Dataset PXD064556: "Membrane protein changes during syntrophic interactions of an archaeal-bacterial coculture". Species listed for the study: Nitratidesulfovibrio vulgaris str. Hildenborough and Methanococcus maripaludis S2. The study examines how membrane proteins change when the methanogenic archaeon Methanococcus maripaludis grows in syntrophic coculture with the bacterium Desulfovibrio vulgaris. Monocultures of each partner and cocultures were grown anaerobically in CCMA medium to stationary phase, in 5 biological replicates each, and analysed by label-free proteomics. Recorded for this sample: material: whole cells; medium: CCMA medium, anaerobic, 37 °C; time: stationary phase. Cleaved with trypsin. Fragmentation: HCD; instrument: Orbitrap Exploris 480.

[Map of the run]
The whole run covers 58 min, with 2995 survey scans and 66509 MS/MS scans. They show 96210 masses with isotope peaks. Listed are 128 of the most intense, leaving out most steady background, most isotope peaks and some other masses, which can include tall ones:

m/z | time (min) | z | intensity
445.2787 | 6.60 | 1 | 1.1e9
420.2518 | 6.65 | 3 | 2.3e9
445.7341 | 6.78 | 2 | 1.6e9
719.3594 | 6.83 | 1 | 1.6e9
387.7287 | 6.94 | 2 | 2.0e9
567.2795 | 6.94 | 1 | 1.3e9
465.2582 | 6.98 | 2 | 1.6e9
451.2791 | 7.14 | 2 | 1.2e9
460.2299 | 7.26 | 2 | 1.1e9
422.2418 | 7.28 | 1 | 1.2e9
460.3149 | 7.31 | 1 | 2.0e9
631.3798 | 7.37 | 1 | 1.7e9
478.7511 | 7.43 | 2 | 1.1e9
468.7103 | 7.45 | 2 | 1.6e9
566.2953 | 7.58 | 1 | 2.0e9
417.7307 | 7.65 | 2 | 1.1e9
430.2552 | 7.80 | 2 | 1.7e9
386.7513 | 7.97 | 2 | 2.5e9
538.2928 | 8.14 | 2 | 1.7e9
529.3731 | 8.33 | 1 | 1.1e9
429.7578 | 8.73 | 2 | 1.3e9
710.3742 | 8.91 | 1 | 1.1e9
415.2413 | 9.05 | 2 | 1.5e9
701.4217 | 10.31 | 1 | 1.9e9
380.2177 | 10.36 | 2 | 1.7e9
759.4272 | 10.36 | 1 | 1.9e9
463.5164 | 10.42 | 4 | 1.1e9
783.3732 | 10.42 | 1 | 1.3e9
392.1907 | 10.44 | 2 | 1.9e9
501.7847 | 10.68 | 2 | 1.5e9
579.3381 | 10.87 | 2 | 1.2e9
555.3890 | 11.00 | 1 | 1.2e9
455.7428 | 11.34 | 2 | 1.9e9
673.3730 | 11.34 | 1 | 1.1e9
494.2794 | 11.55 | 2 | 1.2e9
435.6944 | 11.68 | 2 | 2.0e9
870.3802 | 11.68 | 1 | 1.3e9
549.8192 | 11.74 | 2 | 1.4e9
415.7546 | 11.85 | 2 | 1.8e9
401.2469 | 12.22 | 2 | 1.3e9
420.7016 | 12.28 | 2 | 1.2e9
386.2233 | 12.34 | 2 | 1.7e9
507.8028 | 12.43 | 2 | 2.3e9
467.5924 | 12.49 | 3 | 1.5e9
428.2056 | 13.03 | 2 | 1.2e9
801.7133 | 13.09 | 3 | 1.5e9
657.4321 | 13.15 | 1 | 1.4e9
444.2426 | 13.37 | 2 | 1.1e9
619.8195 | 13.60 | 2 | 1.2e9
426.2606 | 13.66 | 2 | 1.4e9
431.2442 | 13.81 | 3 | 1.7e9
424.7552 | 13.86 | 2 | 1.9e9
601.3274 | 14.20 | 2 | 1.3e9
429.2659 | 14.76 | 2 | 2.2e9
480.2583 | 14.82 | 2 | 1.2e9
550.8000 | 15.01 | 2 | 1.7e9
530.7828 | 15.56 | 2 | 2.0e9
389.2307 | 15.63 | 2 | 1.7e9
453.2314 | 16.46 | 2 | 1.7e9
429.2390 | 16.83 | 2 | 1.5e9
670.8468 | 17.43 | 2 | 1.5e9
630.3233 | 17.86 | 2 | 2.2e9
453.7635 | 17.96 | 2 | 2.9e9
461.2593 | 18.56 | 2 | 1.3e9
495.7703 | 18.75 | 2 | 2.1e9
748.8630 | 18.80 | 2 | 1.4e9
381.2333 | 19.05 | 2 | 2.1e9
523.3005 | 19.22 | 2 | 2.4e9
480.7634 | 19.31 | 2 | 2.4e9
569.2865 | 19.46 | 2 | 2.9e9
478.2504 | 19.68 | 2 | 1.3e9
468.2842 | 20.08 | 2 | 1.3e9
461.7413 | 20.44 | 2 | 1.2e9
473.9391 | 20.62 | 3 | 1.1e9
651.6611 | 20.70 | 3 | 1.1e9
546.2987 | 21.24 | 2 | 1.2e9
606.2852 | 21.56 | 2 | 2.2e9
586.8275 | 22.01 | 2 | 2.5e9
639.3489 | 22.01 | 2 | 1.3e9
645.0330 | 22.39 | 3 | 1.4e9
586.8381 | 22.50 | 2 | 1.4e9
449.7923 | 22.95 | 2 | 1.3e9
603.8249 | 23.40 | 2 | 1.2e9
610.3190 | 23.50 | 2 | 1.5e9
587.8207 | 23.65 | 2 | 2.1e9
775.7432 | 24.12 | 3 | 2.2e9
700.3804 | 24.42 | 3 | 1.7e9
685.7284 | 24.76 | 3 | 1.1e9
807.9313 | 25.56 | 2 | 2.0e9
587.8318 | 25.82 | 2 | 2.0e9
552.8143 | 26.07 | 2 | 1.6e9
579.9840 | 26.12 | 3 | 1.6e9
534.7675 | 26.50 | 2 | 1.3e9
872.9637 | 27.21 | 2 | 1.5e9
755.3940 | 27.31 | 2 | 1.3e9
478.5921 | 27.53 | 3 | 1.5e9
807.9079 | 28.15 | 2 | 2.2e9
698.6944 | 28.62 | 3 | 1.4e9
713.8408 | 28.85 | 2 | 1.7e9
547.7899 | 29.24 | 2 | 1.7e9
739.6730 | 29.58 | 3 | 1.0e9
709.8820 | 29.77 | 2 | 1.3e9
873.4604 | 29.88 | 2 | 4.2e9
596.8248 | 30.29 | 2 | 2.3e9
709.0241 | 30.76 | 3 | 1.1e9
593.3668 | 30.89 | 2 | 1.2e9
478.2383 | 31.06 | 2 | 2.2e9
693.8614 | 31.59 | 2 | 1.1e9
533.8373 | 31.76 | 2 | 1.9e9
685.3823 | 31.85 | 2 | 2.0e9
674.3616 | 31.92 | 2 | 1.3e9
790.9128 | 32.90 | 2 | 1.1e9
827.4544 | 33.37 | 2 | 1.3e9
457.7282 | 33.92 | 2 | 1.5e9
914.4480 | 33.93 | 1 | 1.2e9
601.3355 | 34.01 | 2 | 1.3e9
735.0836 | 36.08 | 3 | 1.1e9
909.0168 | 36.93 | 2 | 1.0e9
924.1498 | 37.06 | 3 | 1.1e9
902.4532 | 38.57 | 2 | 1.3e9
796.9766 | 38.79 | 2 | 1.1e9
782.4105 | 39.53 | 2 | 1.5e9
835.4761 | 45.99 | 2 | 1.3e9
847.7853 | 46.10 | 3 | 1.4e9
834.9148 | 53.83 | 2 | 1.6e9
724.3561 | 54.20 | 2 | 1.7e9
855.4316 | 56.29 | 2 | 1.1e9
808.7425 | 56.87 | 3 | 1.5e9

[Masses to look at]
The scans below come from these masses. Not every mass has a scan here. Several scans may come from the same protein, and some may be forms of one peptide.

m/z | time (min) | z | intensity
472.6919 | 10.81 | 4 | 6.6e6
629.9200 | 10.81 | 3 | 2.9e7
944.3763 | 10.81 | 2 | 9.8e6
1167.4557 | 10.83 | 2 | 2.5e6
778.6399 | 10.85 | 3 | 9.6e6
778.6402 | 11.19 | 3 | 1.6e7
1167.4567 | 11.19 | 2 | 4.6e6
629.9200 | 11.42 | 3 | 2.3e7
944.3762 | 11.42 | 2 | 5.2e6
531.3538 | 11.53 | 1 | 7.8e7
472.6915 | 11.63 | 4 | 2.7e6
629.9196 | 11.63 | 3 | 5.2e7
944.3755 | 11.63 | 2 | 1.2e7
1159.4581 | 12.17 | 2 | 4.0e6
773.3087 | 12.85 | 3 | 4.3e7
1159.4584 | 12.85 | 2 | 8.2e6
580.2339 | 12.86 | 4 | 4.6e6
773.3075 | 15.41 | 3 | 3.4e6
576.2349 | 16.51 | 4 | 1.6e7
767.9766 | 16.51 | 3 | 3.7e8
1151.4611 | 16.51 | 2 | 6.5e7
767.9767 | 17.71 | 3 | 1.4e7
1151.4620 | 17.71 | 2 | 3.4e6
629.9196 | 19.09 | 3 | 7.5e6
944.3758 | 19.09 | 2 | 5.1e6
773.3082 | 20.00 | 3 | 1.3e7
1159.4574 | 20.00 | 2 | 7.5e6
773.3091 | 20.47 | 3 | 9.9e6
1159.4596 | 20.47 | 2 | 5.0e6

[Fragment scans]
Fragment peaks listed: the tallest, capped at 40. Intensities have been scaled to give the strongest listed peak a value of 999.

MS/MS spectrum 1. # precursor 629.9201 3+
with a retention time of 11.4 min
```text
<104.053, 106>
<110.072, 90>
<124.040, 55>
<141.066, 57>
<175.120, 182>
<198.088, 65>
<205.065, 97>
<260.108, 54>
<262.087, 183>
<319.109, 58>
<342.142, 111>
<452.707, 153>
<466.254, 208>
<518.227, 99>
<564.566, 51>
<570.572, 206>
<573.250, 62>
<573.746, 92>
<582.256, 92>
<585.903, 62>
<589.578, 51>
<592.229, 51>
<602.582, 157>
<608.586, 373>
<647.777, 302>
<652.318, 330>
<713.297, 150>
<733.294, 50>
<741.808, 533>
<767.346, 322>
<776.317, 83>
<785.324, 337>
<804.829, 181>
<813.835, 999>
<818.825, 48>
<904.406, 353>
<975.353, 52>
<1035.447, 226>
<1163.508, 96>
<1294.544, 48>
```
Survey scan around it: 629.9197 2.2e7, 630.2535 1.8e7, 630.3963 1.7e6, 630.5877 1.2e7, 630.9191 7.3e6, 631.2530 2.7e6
Hits:
1) GGM(+15.99)GSGMMQMHDGEGPHR	very strong, 99%
Source protein: Zinc resistance-associated protein homolog (DVU_3384, Q725P0, Nitratidesulfovibrio vulgaris)
Fragment annotation:
```text
<104.053, 106> [M immonium]
<110.072, 90> [H immonium]
<124.040, 55> [?]
<141.066, 57> [?]
<175.120, 182> [y1]
<198.088, 65> [b3-64]
<205.065, 97> [internal GM(+15.99)]
<260.108, 54> [internal MQ]
<262.087, 183> [b3]
<319.109, 58> [b4]
<342.142, 111> [b5-64]
<452.707, 153> [y8^2]
<466.254, 208> [y4]
<518.227, 99> [y9^2]
<564.566, 51> [?]
<570.572, 206> [?]
<573.250, 62> [y10-18^2]
<573.746, 92> [y10-17^2]
<582.256, 92> [y10^2]
<585.903, 62> [?]
<589.578, 51> [?]
<592.229, 51> [?]
<602.582, 157> [?]
<608.586, 373> [precursor-64^3]
<647.777, 302> [y11^2]
<652.318, 330> [y6]
<713.297, 150> [y12^2]
<733.294, 50> [y13-17^2]
<741.808, 533> [y13^2]
<767.346, 322> [y7]
<776.317, 83> [y14-18^2]
<785.324, 337> [y14^2]
<804.829, 181> [y15-18^2]
<813.835, 999> [y15^2]
<818.825, 48> [?]
<904.406, 353> [y8]
<975.353, 52> [?]
<1035.447, 226> [y9]
<1163.508, 96> [y10]
<1294.544, 48> [y11]
```

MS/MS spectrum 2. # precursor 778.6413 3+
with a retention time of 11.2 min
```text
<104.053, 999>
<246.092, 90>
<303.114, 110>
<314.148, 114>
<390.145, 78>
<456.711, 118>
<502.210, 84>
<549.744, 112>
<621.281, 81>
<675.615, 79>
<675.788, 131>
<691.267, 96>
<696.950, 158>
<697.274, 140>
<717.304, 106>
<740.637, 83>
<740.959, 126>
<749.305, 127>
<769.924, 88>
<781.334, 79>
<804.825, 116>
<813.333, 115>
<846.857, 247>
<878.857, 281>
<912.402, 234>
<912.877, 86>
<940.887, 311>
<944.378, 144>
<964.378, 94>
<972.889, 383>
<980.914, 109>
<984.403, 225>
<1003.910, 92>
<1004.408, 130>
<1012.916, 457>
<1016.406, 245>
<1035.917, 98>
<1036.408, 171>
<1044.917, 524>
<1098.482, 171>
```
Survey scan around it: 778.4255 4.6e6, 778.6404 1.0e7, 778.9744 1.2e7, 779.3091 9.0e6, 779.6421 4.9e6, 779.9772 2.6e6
Relative to scan 1, this peptide measures about 446.16 Da heavier. Moved by the same mass, divided by the ion's charge: that scan's y1 to 621.281 (y5 here), y6 to 1098.482 (y10 here), y8^2 to 675.788 (y12^2 here).
Hits:
1) GGMGSGMMQM(+15.99)HDGEGPHRGQNM(+15.99)	very strong, 98%
Source protein: Zinc resistance-associated protein homolog (DVU_3384, Q725P0, Nitratidesulfovibrio vulgaris)
Fragment annotation:
```text
<104.053, 999> [M immonium]
<246.092, 90> [b3]
<303.114, 110> [b4]
<314.148, 114> [?]
<390.145, 78> [b5]
<456.711, 118> [y8^2]
<502.210, 84> [?]
<549.744, 112> [y10^2]
<621.281, 81> [y5]
<675.615, 79> [?]
<675.788, 131> [y12^2]
<691.267, 96> [?]
<696.950, 158> [y19^3]
<697.274, 140> [?]
<717.304, 106> [y13-64^2]
<740.637, 83> [?]
<740.959, 126> [?]
<749.305, 127> [y13^2]
<769.924, 88> [?]
<781.334, 79> [y14-64^2]
<804.825, 116> [y14-17^2]
<813.333, 115> [y14^2]
<846.857, 247> [y15-64^2]
<878.857, 281> [y15^2]
<912.402, 234> [?]
<912.877, 86> [?]
<940.887, 311> [y17-64^2]
<944.378, 144> [y16^2]
<964.378, 94> [y17-17^2]
<972.889, 383> [y17^2]
<980.914, 109> [?]
<984.403, 225> [y18-64^2]
<1003.910, 92> [?]
<1004.408, 130> [?]
<1012.916, 457> [y19-64^2]
<1016.406, 245> [y18^2]
<1035.917, 98> [y19-18^2]
<1036.408, 171> [y19-17^2]
<1044.917, 524> [y19^2]
<1098.482, 171> [y10]
```

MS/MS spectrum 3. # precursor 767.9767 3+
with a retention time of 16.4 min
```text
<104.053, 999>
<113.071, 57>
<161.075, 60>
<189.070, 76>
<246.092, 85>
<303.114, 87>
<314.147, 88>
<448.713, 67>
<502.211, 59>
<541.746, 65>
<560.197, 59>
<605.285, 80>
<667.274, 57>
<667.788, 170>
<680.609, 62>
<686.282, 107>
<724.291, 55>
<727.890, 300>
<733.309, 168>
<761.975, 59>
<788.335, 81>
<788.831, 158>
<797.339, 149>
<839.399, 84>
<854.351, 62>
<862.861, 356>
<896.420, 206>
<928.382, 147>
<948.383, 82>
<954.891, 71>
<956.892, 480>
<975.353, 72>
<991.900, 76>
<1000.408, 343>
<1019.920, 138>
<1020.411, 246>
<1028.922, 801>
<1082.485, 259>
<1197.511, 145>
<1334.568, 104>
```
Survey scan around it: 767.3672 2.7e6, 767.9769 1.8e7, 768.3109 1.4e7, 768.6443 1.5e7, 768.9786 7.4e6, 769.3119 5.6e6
Relative to scan 2, the neutral mass is about 31.99 Da lighter. Recurring here: that scan's b3 and b4. Moved by the same mass, divided by the ion's charge: that scan's y13^2 to 733.309, y14^2 to 797.339, y15^2 to 862.861, y16^2 to 928.382, y17^2 to 956.892.
Hits:
1) GGMGSGMMQMHDGEGPHRGQNM	very strong, 99%
Source protein: Zinc resistance-associated protein homolog (DVU_3384, Q725P0, Nitratidesulfovibrio vulgaris)
Fragment annotation:
```text
<104.053, 999> [M immonium]
<113.071, 57> [?]
<161.075, 60> [internal GM-28]
<189.070, 76> [internal GM]
<246.092, 85> [b3]
<303.114, 87> [b4]
<314.147, 88> [?]
<448.713, 67> [y8^2]
<502.211, 59> [?]
<541.746, 65> [y10^2]
<560.197, 59> [b7-18]
<605.285, 80> [y5]
<667.274, 57> [?]
<667.788, 170> [y12^2]
<680.609, 62> [?]
<686.282, 107> [y19^3]
<724.291, 55> [?]
<727.890, 300> [?]
<733.309, 168> [y13^2]
<761.975, 59> [precursor-18^3]
<788.335, 81> [y14-18^2]
<788.831, 158> [y14-17^2]
<797.339, 149> [y14^2]
<839.399, 84> [y7]
<854.351, 62> [y15-17^2]
<862.861, 356> [y15^2]
<896.420, 206> [y8]
<928.382, 147> [y16^2]
<948.383, 82> [y17-17^2]
<954.891, 71> [?]
<956.892, 480> [y17^2]
<975.353, 72> [?]
<991.900, 76> [y18-17^2]
<1000.408, 343> [y18^2]
<1019.920, 138> [b20^2]
<1020.411, 246> [y19-17^2]
<1028.922, 801> [y19^2]
<1082.485, 259> [y10]
<1197.511, 145> [y11]
<1334.568, 104> [y12]
```

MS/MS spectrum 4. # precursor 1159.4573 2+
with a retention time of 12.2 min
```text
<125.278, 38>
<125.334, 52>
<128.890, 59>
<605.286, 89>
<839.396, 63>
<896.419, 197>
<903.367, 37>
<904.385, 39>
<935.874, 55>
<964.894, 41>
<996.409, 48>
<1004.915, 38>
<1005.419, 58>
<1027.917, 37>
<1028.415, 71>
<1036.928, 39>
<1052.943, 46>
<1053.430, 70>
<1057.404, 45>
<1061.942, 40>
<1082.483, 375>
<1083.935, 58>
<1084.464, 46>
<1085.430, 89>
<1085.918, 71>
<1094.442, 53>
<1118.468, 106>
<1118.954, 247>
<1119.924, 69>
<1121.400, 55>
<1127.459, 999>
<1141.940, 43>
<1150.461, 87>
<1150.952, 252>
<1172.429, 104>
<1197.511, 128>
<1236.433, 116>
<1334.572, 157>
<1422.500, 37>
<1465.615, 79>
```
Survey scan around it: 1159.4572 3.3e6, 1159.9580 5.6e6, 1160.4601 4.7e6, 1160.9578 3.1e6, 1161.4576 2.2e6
Relative to scan 2, the neutral mass is about 16.00 Da lighter. Shifted by that mass, divided by the ion's charge: scan 2's y5 to 605.286, y10 to 1082.483, y17^2 to 964.894.
Hits:
1) GGMGSGM(+15.99)MQMHDGEGPHRGQNM	weak, 50%
2) GGMGSGMM(+15.99)QMHDGEGPHRGQNM	very weak, 35%
The fragments leave the site open.
Source protein: Zinc resistance-associated protein homolog (DVU_3384, Q725P0, Nitratidesulfovibrio vulgaris)
Fragment annotation for the leading candidate:
```text
<125.278, 38> [?]
<125.334, 52> [?]
<128.890, 59> [?]
<605.286, 89> [y5]
<839.396, 63> [y7]
<896.419, 197> [y8]
<903.367, 37> [?]
<904.385, 39> [?]
<935.874, 55> [?]
<964.894, 41> [y17^2]
<996.409, 48> [?]
<1004.915, 38> [?]
<1005.419, 58> [?]
<1027.917, 37> [b20^2]
<1028.415, 71> [b20^2+i]
<1036.928, 39> [?]
<1052.943, 46> [?]
<1053.430, 70> [?]
<1057.404, 45> [b11-64]
<1061.942, 40> [?]
<1082.483, 375> [y10]
<1083.935, 58> [?]
<1084.464, 46> [?]
<1085.430, 89> [?]
<1085.918, 71> [?]
<1094.442, 53> [?]
<1118.468, 106> [?]
<1118.954, 247> [?]
<1119.924, 69> [?]
<1121.400, 55> [b11]
<1127.459, 999> [precursor-64^2]
<1141.940, 43> [?]
<1150.461, 87> [precursor-18^2]
<1150.952, 252> [precursor-17^2]
<1172.429, 104> [b12-64]
<1197.511, 128> [y11]
<1236.433, 116> [b12]
<1334.572, 157> [y12]
<1422.500, 37> [b14]
<1465.615, 79> [y13]
```

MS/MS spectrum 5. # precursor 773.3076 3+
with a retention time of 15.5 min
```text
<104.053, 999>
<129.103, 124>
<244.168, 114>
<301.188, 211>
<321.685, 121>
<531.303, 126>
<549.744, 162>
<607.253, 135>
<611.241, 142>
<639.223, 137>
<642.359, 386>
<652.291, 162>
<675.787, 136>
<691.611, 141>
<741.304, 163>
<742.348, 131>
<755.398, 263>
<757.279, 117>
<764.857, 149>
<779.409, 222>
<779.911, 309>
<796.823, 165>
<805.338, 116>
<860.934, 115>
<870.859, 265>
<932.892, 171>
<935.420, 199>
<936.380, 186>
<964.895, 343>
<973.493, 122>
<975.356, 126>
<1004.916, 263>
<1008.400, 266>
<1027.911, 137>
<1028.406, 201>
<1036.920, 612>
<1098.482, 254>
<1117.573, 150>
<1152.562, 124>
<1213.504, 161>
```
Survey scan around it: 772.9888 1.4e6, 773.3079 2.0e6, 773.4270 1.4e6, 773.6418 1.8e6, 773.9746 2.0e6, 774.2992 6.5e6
Compared with scan 2, the neutral mass is about 16.00 Da lighter. Recurring here: that scan's y10, y10^2 and y12^2. Moved by the same mass, divided by the ion's charge: that scan's y13^2 to 741.304, y14^2 to 805.338, y15^2 to 870.859, y16^2 to 936.380, y17^2 to 964.895.
Hits:
1) GGMGSGMMQMHDGEGPHRGQNM(+15.99)	very strong, 98%
Source protein: Zinc resistance-associated protein homolog (DVU_3384, Q725P0, Nitratidesulfovibrio vulgaris)
Fragment annotation:
```text
<104.053, 999> [M immonium]
<129.103, 124> [?]
<244.168, 114> [?]
<301.188, 211> [?]
<321.685, 121> [?]
<531.303, 126> [?]
<549.744, 162> [y10^2]
<607.253, 135> [y11^2]
<611.241, 142> [?]
<639.223, 137> [b13^2]
<642.359, 386> [?]
<652.291, 162> [?]
<675.787, 136> [y12^2]
<691.611, 141> [y19^3]
<741.304, 163> [y13^2]
<742.348, 131> [?]
<755.398, 263> [?]
<757.279, 117> [?]
<764.857, 149> [?]
<779.409, 222> [?]
<779.911, 309> [?]
<796.823, 165> [y14-17^2]
<805.338, 116> [y14^2]
<860.934, 115> [?]
<870.859, 265> [y15^2]
<932.892, 171> [y17-64^2]
<935.420, 199> [?]
<936.380, 186> [y16^2]
<964.895, 343> [y17^2]
<973.493, 122> [?]
<975.356, 126> [?]
<1004.916, 263> [y19-64^2]
<1008.400, 266> [y18^2]
<1027.911, 137> [y19-18^2]
<1028.406, 201> [y19-17^2]
<1036.920, 612> [y19^2]
<1098.482, 254> [y10]
<1117.573, 150> [?]
<1152.562, 124> [?]
<1213.504, 161> [y11]
```

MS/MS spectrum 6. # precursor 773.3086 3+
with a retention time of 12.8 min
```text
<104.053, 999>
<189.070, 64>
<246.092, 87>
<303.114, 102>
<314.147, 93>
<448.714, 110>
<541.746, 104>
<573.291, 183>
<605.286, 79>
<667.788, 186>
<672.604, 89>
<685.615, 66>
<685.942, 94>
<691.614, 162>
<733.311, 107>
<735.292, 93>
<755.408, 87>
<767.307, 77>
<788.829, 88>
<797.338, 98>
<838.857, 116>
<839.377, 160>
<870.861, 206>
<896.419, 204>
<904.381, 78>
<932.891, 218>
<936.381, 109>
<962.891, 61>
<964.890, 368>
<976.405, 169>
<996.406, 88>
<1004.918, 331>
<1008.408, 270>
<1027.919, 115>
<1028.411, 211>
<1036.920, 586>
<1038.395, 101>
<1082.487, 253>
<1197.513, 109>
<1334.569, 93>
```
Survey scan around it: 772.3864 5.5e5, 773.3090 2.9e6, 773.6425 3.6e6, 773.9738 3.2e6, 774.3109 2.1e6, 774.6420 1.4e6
Same precursor as scan 5, but 3 min earlier. A modification may sit on another residue here, which would move the fragments between the two sites. Recurring here: scan 5's y15^2, y16^2, y17^2, y18^2, y19^2 and y19^3.
Hits:
1) GGMGSGMM(+15.99)QMHDGEGPHRGQNM	strong, 95%
Source protein: Zinc resistance-associated protein homolog (DVU_3384, Q725P0, Nitratidesulfovibrio vulgaris)
Fragment annotation:
```text
<104.053, 999> [M immonium]
<189.070, 64> [internal GM]
<246.092, 87> [b3]
<303.114, 102> [b4]
<314.147, 93> [?]
<448.714, 110> [y8^2]
<541.746, 104> [y10^2]
<573.291, 183> [?]
<605.286, 79> [y5]
<667.788, 186> [y12^2]
<672.604, 89> [?]
<685.615, 66> [?]
<685.942, 94> [?]
<691.614, 162> [y19^3]
<733.311, 107> [y13^2]
<735.292, 93> [y20^3]
<755.408, 87> [?]
<767.307, 77> [precursor-18^3]
<788.829, 88> [y14-17^2]
<797.338, 98> [y14^2]
<838.857, 116> [y15-64^2]
<839.377, 160> [?]
<870.861, 206> [y15^2]
<896.419, 204> [y8]
<904.381, 78> [y16-64^2]
<932.891, 218> [y17-64^2]
<936.381, 109> [y16^2]
<962.891, 61> [?]
<964.890, 368> [y17^2]
<976.405, 169> [y18-64^2]
<996.406, 88> [?]
<1004.918, 331> [y19-64^2]
<1008.408, 270> [y18^2]
<1027.919, 115> [b20^2]
<1028.411, 211> [y19-17^2]
<1036.920, 586> [y19^2]
<1038.395, 101> [?]
<1082.487, 253> [y10]
<1197.513, 109> [y11]
<1334.569, 93> [y12]
```

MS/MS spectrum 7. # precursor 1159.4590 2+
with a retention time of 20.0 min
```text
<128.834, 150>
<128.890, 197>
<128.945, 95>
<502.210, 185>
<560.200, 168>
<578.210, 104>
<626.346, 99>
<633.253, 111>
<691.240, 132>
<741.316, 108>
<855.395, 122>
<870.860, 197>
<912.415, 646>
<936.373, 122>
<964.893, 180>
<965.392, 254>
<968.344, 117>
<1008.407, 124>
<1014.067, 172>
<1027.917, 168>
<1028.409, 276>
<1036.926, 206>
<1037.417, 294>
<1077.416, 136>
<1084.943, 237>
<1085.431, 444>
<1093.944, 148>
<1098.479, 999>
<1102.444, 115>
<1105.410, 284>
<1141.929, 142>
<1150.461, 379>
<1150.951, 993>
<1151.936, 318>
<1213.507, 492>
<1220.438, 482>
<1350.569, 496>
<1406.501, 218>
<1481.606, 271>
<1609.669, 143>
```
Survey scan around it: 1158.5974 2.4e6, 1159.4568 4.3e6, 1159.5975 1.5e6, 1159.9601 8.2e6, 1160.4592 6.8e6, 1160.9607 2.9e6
Same neutral mass as scan 6, at another charge, but 7 min later. A modification may sit on another residue here, which would move the fragments between the two sites. The peaks in common include scan 6's y15^2, y16^2, y17^2, y18^2 and y19^2.
Hits:
1) GGMGSGMMQMHDGEGPHRGQNM(+15.99)	strong, 95%
Source protein: Zinc resistance-associated protein homolog (DVU_3384, Q725P0, Nitratidesulfovibrio vulgaris)
Fragment annotation:
```text
<128.834, 150> [?]
<128.890, 197> [?]
<128.945, 95> [?]
<502.210, 185> [?]
<560.200, 168> [b7-18]
<578.210, 104> [b7]
<626.346, 99> [?]
<633.253, 111> [?]
<691.240, 132> [b8-18]
<741.316, 108> [y13^2]
<855.395, 122> [y7]
<870.860, 197> [y15^2]
<912.415, 646> [y8]
<936.373, 122> [y16^2]
<964.893, 180> [y17^2]
<965.392, 254> [y17^2+i]
<968.344, 117> [b10]
<1008.407, 124> [y18^2]
<1014.067, 172> [?]
<1027.917, 168> [y19-18^2]
<1028.409, 276> [y19-17^2]
<1036.926, 206> [y19^2]
<1037.417, 294> [?]
<1077.416, 136> [a11]
<1084.943, 237> [?]
<1085.431, 444> [?]
<1093.944, 148> [?]
<1098.479, 999> [y10]
<1102.444, 115> [y20^2]
<1105.410, 284> [b11]
<1141.929, 142> [?]
<1150.461, 379> [precursor-18^2]
<1150.951, 993> [precursor-17^2]
<1151.936, 318> [?]
<1213.507, 492> [y11]
<1220.438, 482> [b12]
<1350.569, 496> [y12]
<1406.501, 218> [b14]
<1481.606, 271> [y13]
<1609.669, 143> [y14]
```

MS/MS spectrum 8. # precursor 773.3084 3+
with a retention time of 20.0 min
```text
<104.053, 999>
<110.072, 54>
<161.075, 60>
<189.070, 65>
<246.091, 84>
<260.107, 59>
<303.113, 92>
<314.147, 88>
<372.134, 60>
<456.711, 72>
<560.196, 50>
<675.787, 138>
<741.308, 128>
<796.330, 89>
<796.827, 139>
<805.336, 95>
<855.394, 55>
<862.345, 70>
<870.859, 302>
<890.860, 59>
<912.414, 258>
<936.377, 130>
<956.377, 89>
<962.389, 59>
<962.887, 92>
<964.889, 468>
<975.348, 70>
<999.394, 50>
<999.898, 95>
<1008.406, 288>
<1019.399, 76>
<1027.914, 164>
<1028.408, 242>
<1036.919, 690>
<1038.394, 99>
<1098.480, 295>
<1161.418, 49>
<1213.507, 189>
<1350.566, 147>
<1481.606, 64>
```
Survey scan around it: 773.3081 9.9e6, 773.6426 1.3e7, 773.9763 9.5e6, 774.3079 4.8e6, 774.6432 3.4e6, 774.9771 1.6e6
Same neutral mass as scan 7, in a different charge state and at about the same time. The peaks in common include that scan's y12, y13, y13^2, y15^2, y16^2, y17^2, y18^2 and y19^2.
Hits:
1) GGMGSGMMQMHDGEGPHRGQNM(+15.99)	strong, 95%
Source protein: Zinc resistance-associated protein homolog (DVU_3384, Q725P0, Nitratidesulfovibrio vulgaris)
Fragment annotation:
```text
<104.053, 999> [M immonium]
<110.072, 54> [H immonium]
<161.075, 60> [internal GM-28]
<189.070, 65> [internal GM]
<246.091, 84> [b3]
<260.107, 59> [internal MQ]
<303.113, 92> [b4]
<314.147, 88> [?]
<372.134, 60> [b5-18]
<456.711, 72> [y8^2]
<560.196, 50> [b7-18]
<675.787, 138> [y12^2]
<741.308, 128> [y13^2]
<796.330, 89> [y14-18^2]
<796.827, 139> [y14-17^2]
<805.336, 95> [y14^2]
<855.394, 55> [y7]
<862.345, 70> [y15-17^2]
<870.859, 302> [y15^2]
<890.860, 59> [?]
<912.414, 258> [y8]
<936.377, 130> [y16^2]
<956.377, 89> [y17-17^2]
<962.389, 59> [?]
<962.887, 92> [?]
<964.889, 468> [y17^2]
<975.348, 70> [?]
<999.394, 50> [y18-18^2]
<999.898, 95> [y18-17^2]
<1008.406, 288> [y18^2]
<1019.399, 76> [?]
<1027.914, 164> [y19-18^2]
<1028.408, 242> [y19-17^2]
<1036.919, 690> [y19^2]
<1038.394, 99> [?]
<1098.480, 295> [y10]
<1161.418, 49> [?]
<1213.507, 189> [y11]
<1350.566, 147> [y12]
<1481.606, 64> [y13]
```

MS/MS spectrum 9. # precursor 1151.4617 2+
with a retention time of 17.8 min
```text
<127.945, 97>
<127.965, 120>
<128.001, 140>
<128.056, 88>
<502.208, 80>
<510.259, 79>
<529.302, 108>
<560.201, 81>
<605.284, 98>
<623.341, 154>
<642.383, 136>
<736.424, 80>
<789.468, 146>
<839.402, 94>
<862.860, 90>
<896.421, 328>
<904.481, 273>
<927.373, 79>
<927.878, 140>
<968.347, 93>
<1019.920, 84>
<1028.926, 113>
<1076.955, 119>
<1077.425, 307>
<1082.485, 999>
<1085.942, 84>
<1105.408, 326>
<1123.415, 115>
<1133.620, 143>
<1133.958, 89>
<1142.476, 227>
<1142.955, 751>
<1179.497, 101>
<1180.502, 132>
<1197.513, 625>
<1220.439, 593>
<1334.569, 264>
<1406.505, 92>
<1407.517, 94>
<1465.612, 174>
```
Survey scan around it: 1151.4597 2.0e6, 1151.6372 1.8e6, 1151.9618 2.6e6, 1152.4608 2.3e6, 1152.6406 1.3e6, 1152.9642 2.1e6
The same neutral mass as scan 3, in a different charge state. The peaks in common include that scan's y5, y7, y8, y10, y11, y12, y15^2 and y19^2.
Hits:
1) GGMGSGMMQMHDGEGPHRGQNM	very strong, 99%
Source protein: Zinc resistance-associated protein homolog (DVU_3384, Q725P0, Nitratidesulfovibrio vulgaris)
Fragment annotation:
```text
<127.945, 97> [?]
<127.965, 120> [?]
<128.001, 140> [?]
<128.056, 88> [?]
<502.208, 80> [?]
<510.259, 79> [?]
<529.302, 108> [?]
<560.201, 81> [b7-18]
<605.284, 98> [y5]
<623.341, 154> [?]
<642.383, 136> [?]
<736.424, 80> [?]
<789.468, 146> [?]
<839.402, 94> [y7]
<862.860, 90> [y15^2]
<896.421, 328> [y8]
<904.481, 273> [?]
<927.373, 79> [b18^2]
<927.878, 140> [b18^2+i]
<968.347, 93> [b10]
<1019.920, 84> [b20^2]
<1028.926, 113> [y19^2]
<1076.955, 119> [?]
<1077.425, 307> [?]
<1082.485, 999> [y10]
<1085.942, 84> [?]
<1105.408, 326> [b11]
<1123.415, 115> [?]
<1133.620, 143> [?]
<1133.958, 89> [?]
<1142.476, 227> [?]
<1142.955, 751> [precursor-17^2]
<1179.497, 101> [y11-18]
<1180.502, 132> [y11-18+i]
<1197.513, 625> [y11]
<1220.439, 593> [b12]
<1334.569, 264> [y12]
<1406.505, 92> [b14]
<1407.517, 94> [b14+i]
<1465.612, 174> [y13]
```

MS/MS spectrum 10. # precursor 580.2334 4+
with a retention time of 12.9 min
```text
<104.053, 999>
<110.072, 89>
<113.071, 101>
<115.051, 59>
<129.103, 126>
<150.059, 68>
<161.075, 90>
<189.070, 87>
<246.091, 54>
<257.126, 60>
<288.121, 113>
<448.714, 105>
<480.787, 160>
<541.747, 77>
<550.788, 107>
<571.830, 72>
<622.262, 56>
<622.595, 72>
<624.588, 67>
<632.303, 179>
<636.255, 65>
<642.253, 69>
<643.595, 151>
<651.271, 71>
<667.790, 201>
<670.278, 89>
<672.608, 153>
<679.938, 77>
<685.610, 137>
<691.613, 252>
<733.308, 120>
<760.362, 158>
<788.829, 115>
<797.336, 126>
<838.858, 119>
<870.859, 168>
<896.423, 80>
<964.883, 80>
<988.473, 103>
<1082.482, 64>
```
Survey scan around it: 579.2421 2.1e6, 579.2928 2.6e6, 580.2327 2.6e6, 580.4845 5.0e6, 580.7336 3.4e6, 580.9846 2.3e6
Same neutral mass as scan 6, at another charge and at about the same time. The peaks in common include that scan's y10, y10^2, y12^2, y13^2, y14^2, y15^2, y17^2 and y19^3.
Hits:
1) GGMGSGMM(+15.99)QMHDGEGPHRGQNM	strong, 90%
2) GGMGSGM(+15.99)MQMHDGEGPHRGQNM	very weak, 5%
The fragments leave the site open.
Source protein: Zinc resistance-associated protein homolog (DVU_3384, Q725P0, Nitratidesulfovibrio vulgaris)
Fragment annotation for the leading candidate:
```text
<104.053, 999> [M immonium]
<110.072, 89> [H immonium]
<113.071, 101> [?]
<115.051, 59> [b2]
<129.103, 126> [?]
<150.059, 68> [y1]
<161.075, 90> [internal GM-28]
<189.070, 87> [internal GM]
<246.091, 54> [b3]
<257.126, 60> [?]
<288.121, 113> [?]
<448.714, 105> [y8^2]
<480.787, 160> [?]
<541.747, 77> [y10^2]
<550.788, 107> [?]
<571.830, 72> [?]
<622.262, 56> [?]
<622.595, 72> [?]
<624.588, 67> [y16^3]
<632.303, 179> [?]
<636.255, 65> [?]
<642.253, 69> [?]
<643.595, 151> [y17^3]
<651.271, 71> [?]
<667.790, 201> [y12^2]
<670.278, 89> [?]
<672.608, 153> [y18^3]
<679.938, 77> [?]
<685.610, 137> [b20^3]
<691.613, 252> [y19^3]
<733.308, 120> [y13^2]
<760.362, 158> [?]
<788.829, 115> [y14-17^2]
<797.336, 126> [y14^2]
<838.858, 119> [y15-64^2]
<870.859, 168> [y15^2]
<896.423, 80> [y8]
<964.883, 80> [y17^2]
<988.473, 103> [?]
<1082.482, 64> [y10]
```

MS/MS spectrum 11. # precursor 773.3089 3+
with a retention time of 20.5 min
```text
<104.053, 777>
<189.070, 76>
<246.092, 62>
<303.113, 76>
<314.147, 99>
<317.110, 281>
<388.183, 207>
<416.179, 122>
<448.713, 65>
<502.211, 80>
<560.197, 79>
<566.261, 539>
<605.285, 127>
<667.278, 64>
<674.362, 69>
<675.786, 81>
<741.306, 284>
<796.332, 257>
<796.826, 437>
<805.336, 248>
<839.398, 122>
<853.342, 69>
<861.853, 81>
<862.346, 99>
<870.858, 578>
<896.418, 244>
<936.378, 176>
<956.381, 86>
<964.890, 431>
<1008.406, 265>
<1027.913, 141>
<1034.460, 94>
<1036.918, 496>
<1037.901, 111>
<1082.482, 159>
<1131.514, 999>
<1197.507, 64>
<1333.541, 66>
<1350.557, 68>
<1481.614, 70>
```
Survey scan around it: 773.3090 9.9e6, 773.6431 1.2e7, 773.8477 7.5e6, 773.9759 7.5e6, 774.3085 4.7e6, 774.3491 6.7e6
The same neutral mass as scan 10, in a different charge state, but 8 min later. A modification may sit on another residue here, which would move the fragments between the two sites. Recurring here: that scan's b3, y8, y8^2, y10, y15^2 and y17^2.
Hits:
1) GGMGSGMMQM(+15.99)HDGEGPHRGQNM	strong, 90%
2) GGMGSGMMQMH(+15.99)DGEGPHRGQNM	very weak, 5%
The fragments leave the site open.
Source protein: Zinc resistance-associated protein homolog (DVU_3384, Q725P0, Nitratidesulfovibrio vulgaris)
Fragment annotation for the leading candidate:
```text
<104.053, 777> [M immonium]
<189.070, 76> [internal GM]
<246.092, 62> [b3]
<303.113, 76> [b4]
<314.147, 99> [?]
<317.110, 281> [?]
<388.183, 207> [?]
<416.179, 122> [?]
<448.713, 65> [y8^2]
<502.211, 80> [?]
<560.197, 79> [b7-18]
<566.261, 539> [?]
<605.285, 127> [y5]
<667.278, 64> [?]
<674.362, 69> [?]
<675.786, 81> [?]
<741.306, 284> [y13^2]
<796.332, 257> [y14-18^2]
<796.826, 437> [y14-17^2]
<805.336, 248> [y14^2]
<839.398, 122> [y7]
<853.342, 69> [?]
<861.853, 81> [y15-18^2]
<862.346, 99> [y15-17^2]
<870.858, 578> [y15^2]
<896.418, 244> [y8]
<936.378, 176> [y16^2]
<956.381, 86> [y17-17^2]
<964.890, 431> [y17^2]
<1008.406, 265> [y18^2]
<1027.913, 141> [b20^2]
<1034.460, 94> [?]
<1036.918, 496> [y19^2]
<1037.901, 111> [?]
<1082.482, 159> [y10]
<1131.514, 999> [?]
<1197.507, 64> [y11]
<1333.541, 66> [?]
<1350.557, 68> [?]
<1481.614, 70> [y13]
```
Apparently also in the isolation window: SGGDVPGGMDAGEIER, 2+, precursor 773.85. Ions: b4 at 317.110, b5 at 416.179, y10 at 1034.460, y11 at 1131.514

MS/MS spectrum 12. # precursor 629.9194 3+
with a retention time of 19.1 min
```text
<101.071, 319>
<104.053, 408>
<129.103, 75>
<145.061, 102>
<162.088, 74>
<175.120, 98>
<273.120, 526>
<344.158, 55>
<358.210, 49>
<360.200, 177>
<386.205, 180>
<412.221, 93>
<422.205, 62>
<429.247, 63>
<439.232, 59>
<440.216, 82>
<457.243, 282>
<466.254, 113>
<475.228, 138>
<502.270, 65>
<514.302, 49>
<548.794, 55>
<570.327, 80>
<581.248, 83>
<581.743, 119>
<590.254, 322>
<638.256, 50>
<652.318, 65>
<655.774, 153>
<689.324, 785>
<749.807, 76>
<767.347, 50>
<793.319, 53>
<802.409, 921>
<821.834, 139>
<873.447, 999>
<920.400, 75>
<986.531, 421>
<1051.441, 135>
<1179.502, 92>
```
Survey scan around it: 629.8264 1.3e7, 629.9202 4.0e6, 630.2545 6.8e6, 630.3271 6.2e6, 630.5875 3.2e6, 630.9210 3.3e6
Same precursor as scan 1, but 8 min later. A modification may sit on another residue here, which would move the fragments between the two sites. The peaks in common include scan 1's y1, y4, y6 and y7.
Hits:
1) GGMGSGMMQM(+15.99)HDGEGPHR	very strong, 98%
Source protein: Zinc resistance-associated protein homolog (DVU_3384, Q725P0, Nitratidesulfovibrio vulgaris)
Fragment annotation:
```text
<101.071, 319> [Q immonium]
<104.053, 408> [M immonium]
<129.103, 75> [?]
<145.061, 102> [?]
<162.088, 74> [?]
<175.120, 98> [y1]
<273.120, 526> [?]
<344.158, 55> [?]
<358.210, 49> [?]
<360.200, 177> [?]
<386.205, 180> [?]
<412.221, 93> [?]
<422.205, 62> [?]
<429.247, 63> [?]
<439.232, 59> [?]
<440.216, 82> [?]
<457.243, 282> [?]
<466.254, 113> [y4]
<475.228, 138> [?]
<502.270, 65> [?]
<514.302, 49> [?]
<548.794, 55> [?]
<570.327, 80> [?]
<581.248, 83> [y10-18^2]
<581.743, 119> [y10-17^2]
<590.254, 322> [y10^2]
<638.256, 50> [?]
<652.318, 65> [y6]
<655.774, 153> [y11^2]
<689.324, 785> [?]
<749.807, 76> [y13^2]
<767.347, 50> [y7]
<793.319, 53> [y14^2]
<802.409, 921> [?]
<821.834, 139> [y15^2]
<873.447, 999> [?]
<920.400, 75> [?]
<986.531, 421> [?]
<1051.441, 135> [y9]
<1179.502, 92> [y10]
```
Apparently also in the isolation window: SGQLAIVDDQGR, 2+, precursor 629.83. Ions: b2 at 145.061, b3 at 273.120, y3 at 360.200, b4 at 386.205, b5 at 457.243, y4 at 475.228, b6 at 570.327, y6 at 689.324, y7 at 802.409, y8 at 873.447, y9 at 986.531

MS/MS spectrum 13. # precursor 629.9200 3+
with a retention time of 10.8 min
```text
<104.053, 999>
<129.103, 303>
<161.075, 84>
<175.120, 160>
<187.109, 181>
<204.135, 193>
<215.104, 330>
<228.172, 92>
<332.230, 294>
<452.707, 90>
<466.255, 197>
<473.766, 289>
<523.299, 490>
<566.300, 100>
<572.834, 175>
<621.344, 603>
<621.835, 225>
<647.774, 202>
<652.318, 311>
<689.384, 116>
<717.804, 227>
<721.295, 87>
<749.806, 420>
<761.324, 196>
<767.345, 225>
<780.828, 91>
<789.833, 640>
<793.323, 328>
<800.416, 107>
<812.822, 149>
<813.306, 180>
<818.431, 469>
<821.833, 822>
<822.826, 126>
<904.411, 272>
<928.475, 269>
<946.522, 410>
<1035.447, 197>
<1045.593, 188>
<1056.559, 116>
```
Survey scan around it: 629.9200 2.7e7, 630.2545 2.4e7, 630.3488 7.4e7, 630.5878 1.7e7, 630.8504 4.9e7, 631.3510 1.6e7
The same precursor as scan 1. A modification may sit on another residue here, which would move the fragments between the two sites. Recurring here: scan 1's y1, y4, y6, y7, y8, y8^2, y9 and y11^2.
Hits:
1) GGMGSGM(+15.99)MQMHDGEGPHR	strong, 90%
2) GGMGSGMM(+15.99)QMHDGEGPHR	very weak, 10%
The fragments leave the site open.
Source protein: Zinc resistance-associated protein homolog (DVU_3384, Q725P0, Nitratidesulfovibrio vulgaris)
Fragment annotation for the leading candidate:
```text
<104.053, 999> [M immonium]
<129.103, 303> [?]
<161.075, 84> [?]
<175.120, 160> [y1]
<187.109, 181> [?]
<204.135, 193> [?]
<215.104, 330> [?]
<228.172, 92> [?]
<332.230, 294> [?]
<452.707, 90> [y8^2]
<466.255, 197> [y4]
<473.766, 289> [?]
<523.299, 490> [?]
<566.300, 100> [?]
<572.834, 175> [?]
<621.344, 603> [?]
<621.835, 225> [?]
<647.774, 202> [y11^2]
<652.318, 311> [y6]
<689.384, 116> [?]
<717.804, 227> [y13-64^2]
<721.295, 87> [y12^2]
<749.806, 420> [y13^2]
<761.324, 196> [y14-64^2]
<767.345, 225> [y7]
<780.828, 91> [?]
<789.833, 640> [y15-64^2]
<793.323, 328> [y14^2]
<800.416, 107> [?]
<812.822, 149> [y15-18^2]
<813.306, 180> [?]
<818.431, 469> [?]
<821.833, 822> [y15^2]
<822.826, 126> [?]
<904.411, 272> [y8]
<928.475, 269> [?]
<946.522, 410> [?]
<1035.447, 197> [y9]
<1045.593, 188> [?]
<1056.559, 116> [?]
```
Apparently also in the isolation window: DVVKEEIDKGK, 2+, precursor 630.35. Ions: y2 at 204.135, b2 at 215.104, y3 at 332.230, y6 at 689.384, y7 at 818.431, y8 at 946.522, y9 at 1045.593, b9 at 1056.559

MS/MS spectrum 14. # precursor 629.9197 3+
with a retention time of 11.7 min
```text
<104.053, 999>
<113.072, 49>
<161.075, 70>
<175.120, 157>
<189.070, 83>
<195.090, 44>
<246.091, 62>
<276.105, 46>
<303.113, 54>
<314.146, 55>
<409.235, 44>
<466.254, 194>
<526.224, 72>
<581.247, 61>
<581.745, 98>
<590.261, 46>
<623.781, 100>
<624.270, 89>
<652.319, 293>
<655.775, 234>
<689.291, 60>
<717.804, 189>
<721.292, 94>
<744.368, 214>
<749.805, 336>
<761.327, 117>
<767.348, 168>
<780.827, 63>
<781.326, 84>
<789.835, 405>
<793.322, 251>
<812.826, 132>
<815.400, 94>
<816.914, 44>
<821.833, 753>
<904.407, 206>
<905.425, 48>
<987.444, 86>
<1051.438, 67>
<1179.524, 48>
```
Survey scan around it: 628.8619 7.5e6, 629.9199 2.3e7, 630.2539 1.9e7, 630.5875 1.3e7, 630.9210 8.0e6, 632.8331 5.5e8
Same precursor as scan 13. A modification may sit on another residue here, which would move the fragments between the two sites. Shared peaks include scan 13's y4, y6, y7, y8, y12^2, y13^2, y14^2 and y15^2.
Hits:
1) GGMGSGMMQM(+15.99)HDGEGPHR	very strong, 99%
Source protein: Zinc resistance-associated protein homolog (DVU_3384, Q725P0, Nitratidesulfovibrio vulgaris)
Fragment annotation:
```text
<104.053, 999> [M immonium]
<113.072, 49> [?]
<161.075, 70> [internal GM-28]
<175.120, 157> [y1]
<189.070, 83> [internal GM]
<195.090, 44> [?]
<246.091, 62> [b3]
<276.105, 46> [?]
<303.113, 54> [b4]
<314.146, 55> [?]
<409.235, 44> [y3]
<466.254, 194> [y4]
<526.224, 72> [y9^2]
<581.247, 61> [y10-18^2]
<581.745, 98> [y10-17^2]
<590.261, 46> [?]
<623.781, 100> [?]
<624.270, 89> [?]
<652.319, 293> [y6]
<655.775, 234> [y11^2]
<689.291, 60> [y12-64^2]
<717.804, 189> [y13-64^2]
<721.292, 94> [y12^2]
<744.368, 214> [?]
<749.805, 336> [y13^2]
<761.327, 117> [y14-64^2]
<767.348, 168> [y7]
<780.827, 63> [?]
<781.326, 84> [?]
<789.835, 405> [y15-64^2]
<793.322, 251> [y14^2]
<812.826, 132> [y15-18^2]
<815.400, 94> [?]
<816.914, 44> [?]
<821.833, 753> [y15^2]
<904.407, 206> [y8]
<905.425, 48> [?]
<987.444, 86> [y9-64]
<1051.438, 67> [y9]
<1179.524, 48> [?]
```

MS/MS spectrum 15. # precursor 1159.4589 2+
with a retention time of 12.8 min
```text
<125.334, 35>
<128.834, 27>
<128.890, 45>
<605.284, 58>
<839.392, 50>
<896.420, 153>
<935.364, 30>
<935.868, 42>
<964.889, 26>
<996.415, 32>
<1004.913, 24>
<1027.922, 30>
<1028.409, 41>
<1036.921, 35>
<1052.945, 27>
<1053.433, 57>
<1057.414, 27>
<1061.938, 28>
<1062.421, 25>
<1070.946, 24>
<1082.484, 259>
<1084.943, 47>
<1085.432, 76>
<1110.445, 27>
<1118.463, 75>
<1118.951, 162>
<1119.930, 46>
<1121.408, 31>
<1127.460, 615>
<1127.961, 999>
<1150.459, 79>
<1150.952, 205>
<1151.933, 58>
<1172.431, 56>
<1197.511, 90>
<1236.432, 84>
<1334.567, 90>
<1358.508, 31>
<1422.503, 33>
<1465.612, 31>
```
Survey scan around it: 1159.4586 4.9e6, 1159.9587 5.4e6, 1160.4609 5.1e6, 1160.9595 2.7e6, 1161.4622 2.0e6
The same neutral mass as scan 6, in a different charge state and at about the same time. A modification may sit on another residue here, which would move the fragments between the two sites. The peaks in common include scan 6's b20^2, y5, y8, y10, y11, y12, y17^2 and y19^2.
Hits:
1) GGMGSGM(+15.99)MQMHDGEGPHRGQNM	weak, 55%
2) GGMGSGMM(+15.99)QMHDGEGPHRGQNM	weak, 45%
The fragments leave the site open.
Source protein: Zinc resistance-associated protein homolog (DVU_3384, Q725P0, Nitratidesulfovibrio vulgaris)
Fragment annotation for the leading candidate:
```text
<125.334, 35> [?]
<128.834, 27> [?]
<128.890, 45> [?]
<605.284, 58> [y5]
<839.392, 50> [y7]
<896.420, 153> [y8]
<935.364, 30> [b18^2]
<935.868, 42> [b18^2+i]
<964.889, 26> [y17^2]
<996.415, 32> [?]
<1004.913, 24> [y19-64^2]
<1027.922, 30> [b20^2]
<1028.409, 41> [y19-17^2]
<1036.921, 35> [y19^2]
<1052.945, 27> [?]
<1053.433, 57> [?]
<1057.414, 27> [?]
<1061.938, 28> [?]
<1062.421, 25> [?]
<1070.946, 24> [?]
<1082.484, 259> [y10]
<1084.943, 47> [b21^2]
<1085.432, 76> [?]
<1110.445, 27> [?]
<1118.463, 75> [?]
<1118.951, 162> [?]
<1119.930, 46> [?]
<1121.408, 31> [b11]
<1127.460, 615> [precursor-64^2]
<1127.961, 999> [precursor-64^2+i]
<1150.459, 79> [precursor-18^2]
<1150.952, 205> [precursor-17^2]
<1151.933, 58> [?]
<1172.431, 56> [b12-64]
<1197.511, 90> [y11]
<1236.432, 84> [b12]
<1334.567, 90> [y12]
<1358.508, 31> [?]
<1422.503, 33> [b14]
<1465.612, 31> [y13]
```

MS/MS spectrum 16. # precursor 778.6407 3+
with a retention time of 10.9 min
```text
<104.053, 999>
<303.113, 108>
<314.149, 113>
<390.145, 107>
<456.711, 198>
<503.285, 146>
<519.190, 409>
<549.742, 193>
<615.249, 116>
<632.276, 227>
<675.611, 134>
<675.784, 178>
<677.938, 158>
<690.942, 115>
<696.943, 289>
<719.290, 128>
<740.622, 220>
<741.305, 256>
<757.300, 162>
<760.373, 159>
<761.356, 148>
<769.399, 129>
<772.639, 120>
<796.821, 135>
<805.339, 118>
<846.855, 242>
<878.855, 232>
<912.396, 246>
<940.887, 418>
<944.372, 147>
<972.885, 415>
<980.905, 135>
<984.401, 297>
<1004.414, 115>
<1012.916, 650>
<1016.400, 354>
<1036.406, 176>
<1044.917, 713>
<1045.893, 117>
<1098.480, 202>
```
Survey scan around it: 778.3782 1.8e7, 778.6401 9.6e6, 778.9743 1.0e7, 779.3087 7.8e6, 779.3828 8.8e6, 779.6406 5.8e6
The same precursor as scan 2 and at about the same time. A modification may sit on another residue here, which would move the fragments between the two sites. The peaks in common include scan 2's y10^2, y12^2, y15^2, y16^2, y17^2, y18^2, y19^2 and y19^3.
Hits:
1) GGMGSGMM(+15.99)QMHDGEGPHRGQNM(+15.99)	strong, 85%
Source protein: Zinc resistance-associated protein homolog (DVU_3384, Q725P0, Nitratidesulfovibrio vulgaris)
Fragment annotation:
```text
<104.053, 999> [M immonium]
<303.113, 108> [b4]
<314.149, 113> [?]
<390.145, 107> [b5]
<456.711, 198> [y8^2]
<503.285, 146> [?]
<519.190, 409> [?]
<549.742, 193> [y10^2]
<615.249, 116> [?]
<632.276, 227> [?]
<675.611, 134> [?]
<675.784, 178> [y12^2]
<677.938, 158> [?]
<690.942, 115> [?]
<696.943, 289> [y19^3]
<719.290, 128> [?]
<740.622, 220> [y20^3]
<741.305, 256> [y13^2]
<757.300, 162> [?]
<760.373, 159> [?]
<761.356, 148> [?]
<769.399, 129> [?]
<772.639, 120> [precursor-18^3]
<796.821, 135> [y14-17^2]
<805.339, 118> [y14^2]
<846.855, 242> [y15-64^2]
<878.855, 232> [y15^2]
<912.396, 246> [?]
<940.887, 418> [y17-64^2]
<944.372, 147> [y16^2]
<972.885, 415> [y17^2]
<980.905, 135> [?]
<984.401, 297> [y18-64^2]
<1004.414, 115> [?]
<1012.916, 650> [y19-64^2]
<1016.400, 354> [y18^2]
<1036.406, 176> [y19-17^2]
<1044.917, 713> [y19^2]
<1045.893, 117> [?]
<1098.480, 202> [y10]
```

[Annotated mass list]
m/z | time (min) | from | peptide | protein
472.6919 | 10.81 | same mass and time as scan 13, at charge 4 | GGMGSGM(+15.99)MQMHDGEGPHR (site uncertain) | DVU_3384
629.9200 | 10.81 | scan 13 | GGMGSGM(+15.99)MQMHDGEGPHR (site uncertain) | DVU_3384
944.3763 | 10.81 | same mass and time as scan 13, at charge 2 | GGMGSGM(+15.99)MQMHDGEGPHR (site uncertain) | DVU_3384
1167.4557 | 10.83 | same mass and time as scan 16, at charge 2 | GGMGSGMM(+15.99)QMHDGEGPHRGQNM(+15.99) | DVU_3384
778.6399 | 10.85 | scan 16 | GGMGSGMM(+15.99)QMHDGEGPHRGQNM(+15.99) | DVU_3384
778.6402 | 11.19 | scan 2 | GGMGSGMMQM(+15.99)HDGEGPHRGQNM(+15.99) | DVU_3384
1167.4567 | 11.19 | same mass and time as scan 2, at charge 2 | GGMGSGMMQM(+15.99)HDGEGPHRGQNM(+15.99) | DVU_3384
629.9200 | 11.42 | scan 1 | GGM(+15.99)GSGMMQMHDGEGPHR | DVU_3384
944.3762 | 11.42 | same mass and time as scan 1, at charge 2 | GGM(+15.99)GSGMMQMHDGEGPHR | DVU_3384
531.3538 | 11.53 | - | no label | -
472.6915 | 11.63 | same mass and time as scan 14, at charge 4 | GGMGSGMMQM(+15.99)HDGEGPHR | DVU_3384
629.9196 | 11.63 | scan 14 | GGMGSGMMQM(+15.99)HDGEGPHR | DVU_3384
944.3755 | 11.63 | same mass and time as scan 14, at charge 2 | GGMGSGMMQM(+15.99)HDGEGPHR | DVU_3384
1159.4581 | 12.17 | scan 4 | GGMGSGM(+15.99)MQMHDGEGPHRGQNM (site uncertain) | DVU_3384
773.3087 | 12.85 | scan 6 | GGMGSGMM(+15.99)QMHDGEGPHRGQNM | DVU_3384
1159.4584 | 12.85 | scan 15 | GGMGSGM(+15.99)MQMHDGEGPHRGQNM (site uncertain) | DVU_3384
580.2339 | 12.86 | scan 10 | GGMGSGMM(+15.99)QMHDGEGPHRGQNM (site uncertain) | DVU_3384
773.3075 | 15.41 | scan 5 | GGMGSGMMQMHDGEGPHRGQNM(+15.99) | DVU_3384
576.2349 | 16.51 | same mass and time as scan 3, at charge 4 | GGMGSGMMQMHDGEGPHRGQNM | DVU_3384
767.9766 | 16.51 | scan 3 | GGMGSGMMQMHDGEGPHRGQNM | DVU_3384
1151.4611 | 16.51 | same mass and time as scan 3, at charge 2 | GGMGSGMMQMHDGEGPHRGQNM | DVU_3384
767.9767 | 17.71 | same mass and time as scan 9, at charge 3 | GGMGSGMMQMHDGEGPHRGQNM | DVU_3384
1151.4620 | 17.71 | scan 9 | GGMGSGMMQMHDGEGPHRGQNM | DVU_3384
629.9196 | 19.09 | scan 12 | GGMGSGMMQM(+15.99)HDGEGPHR | DVU_3384
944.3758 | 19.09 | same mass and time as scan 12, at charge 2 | GGMGSGMMQM(+15.99)HDGEGPHR | DVU_3384
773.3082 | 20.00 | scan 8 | GGMGSGMMQMHDGEGPHRGQNM(+15.99) | DVU_3384
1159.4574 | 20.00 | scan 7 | GGMGSGMMQMHDGEGPHRGQNM(+15.99) | DVU_3384
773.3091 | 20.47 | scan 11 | GGMGSGMMQM(+15.99)HDGEGPHRGQNM (site uncertain) | DVU_3384
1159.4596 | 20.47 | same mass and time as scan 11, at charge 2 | GGMGSGMMQM(+15.99)HDGEGPHRGQNM (site uncertain) | DVU_3384

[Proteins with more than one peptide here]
- Scans 1, 2, 3, 4, 5, 6, 7, 8, 9, 10, 11, 12, 13, 14, 15 and 16: 2 peptides of Zinc resistance-associated protein homolog (DVU_3384, Q725P0, Nitratidesulfovibrio vulgaris). These scans cover residues 152-173 of its 173 residues.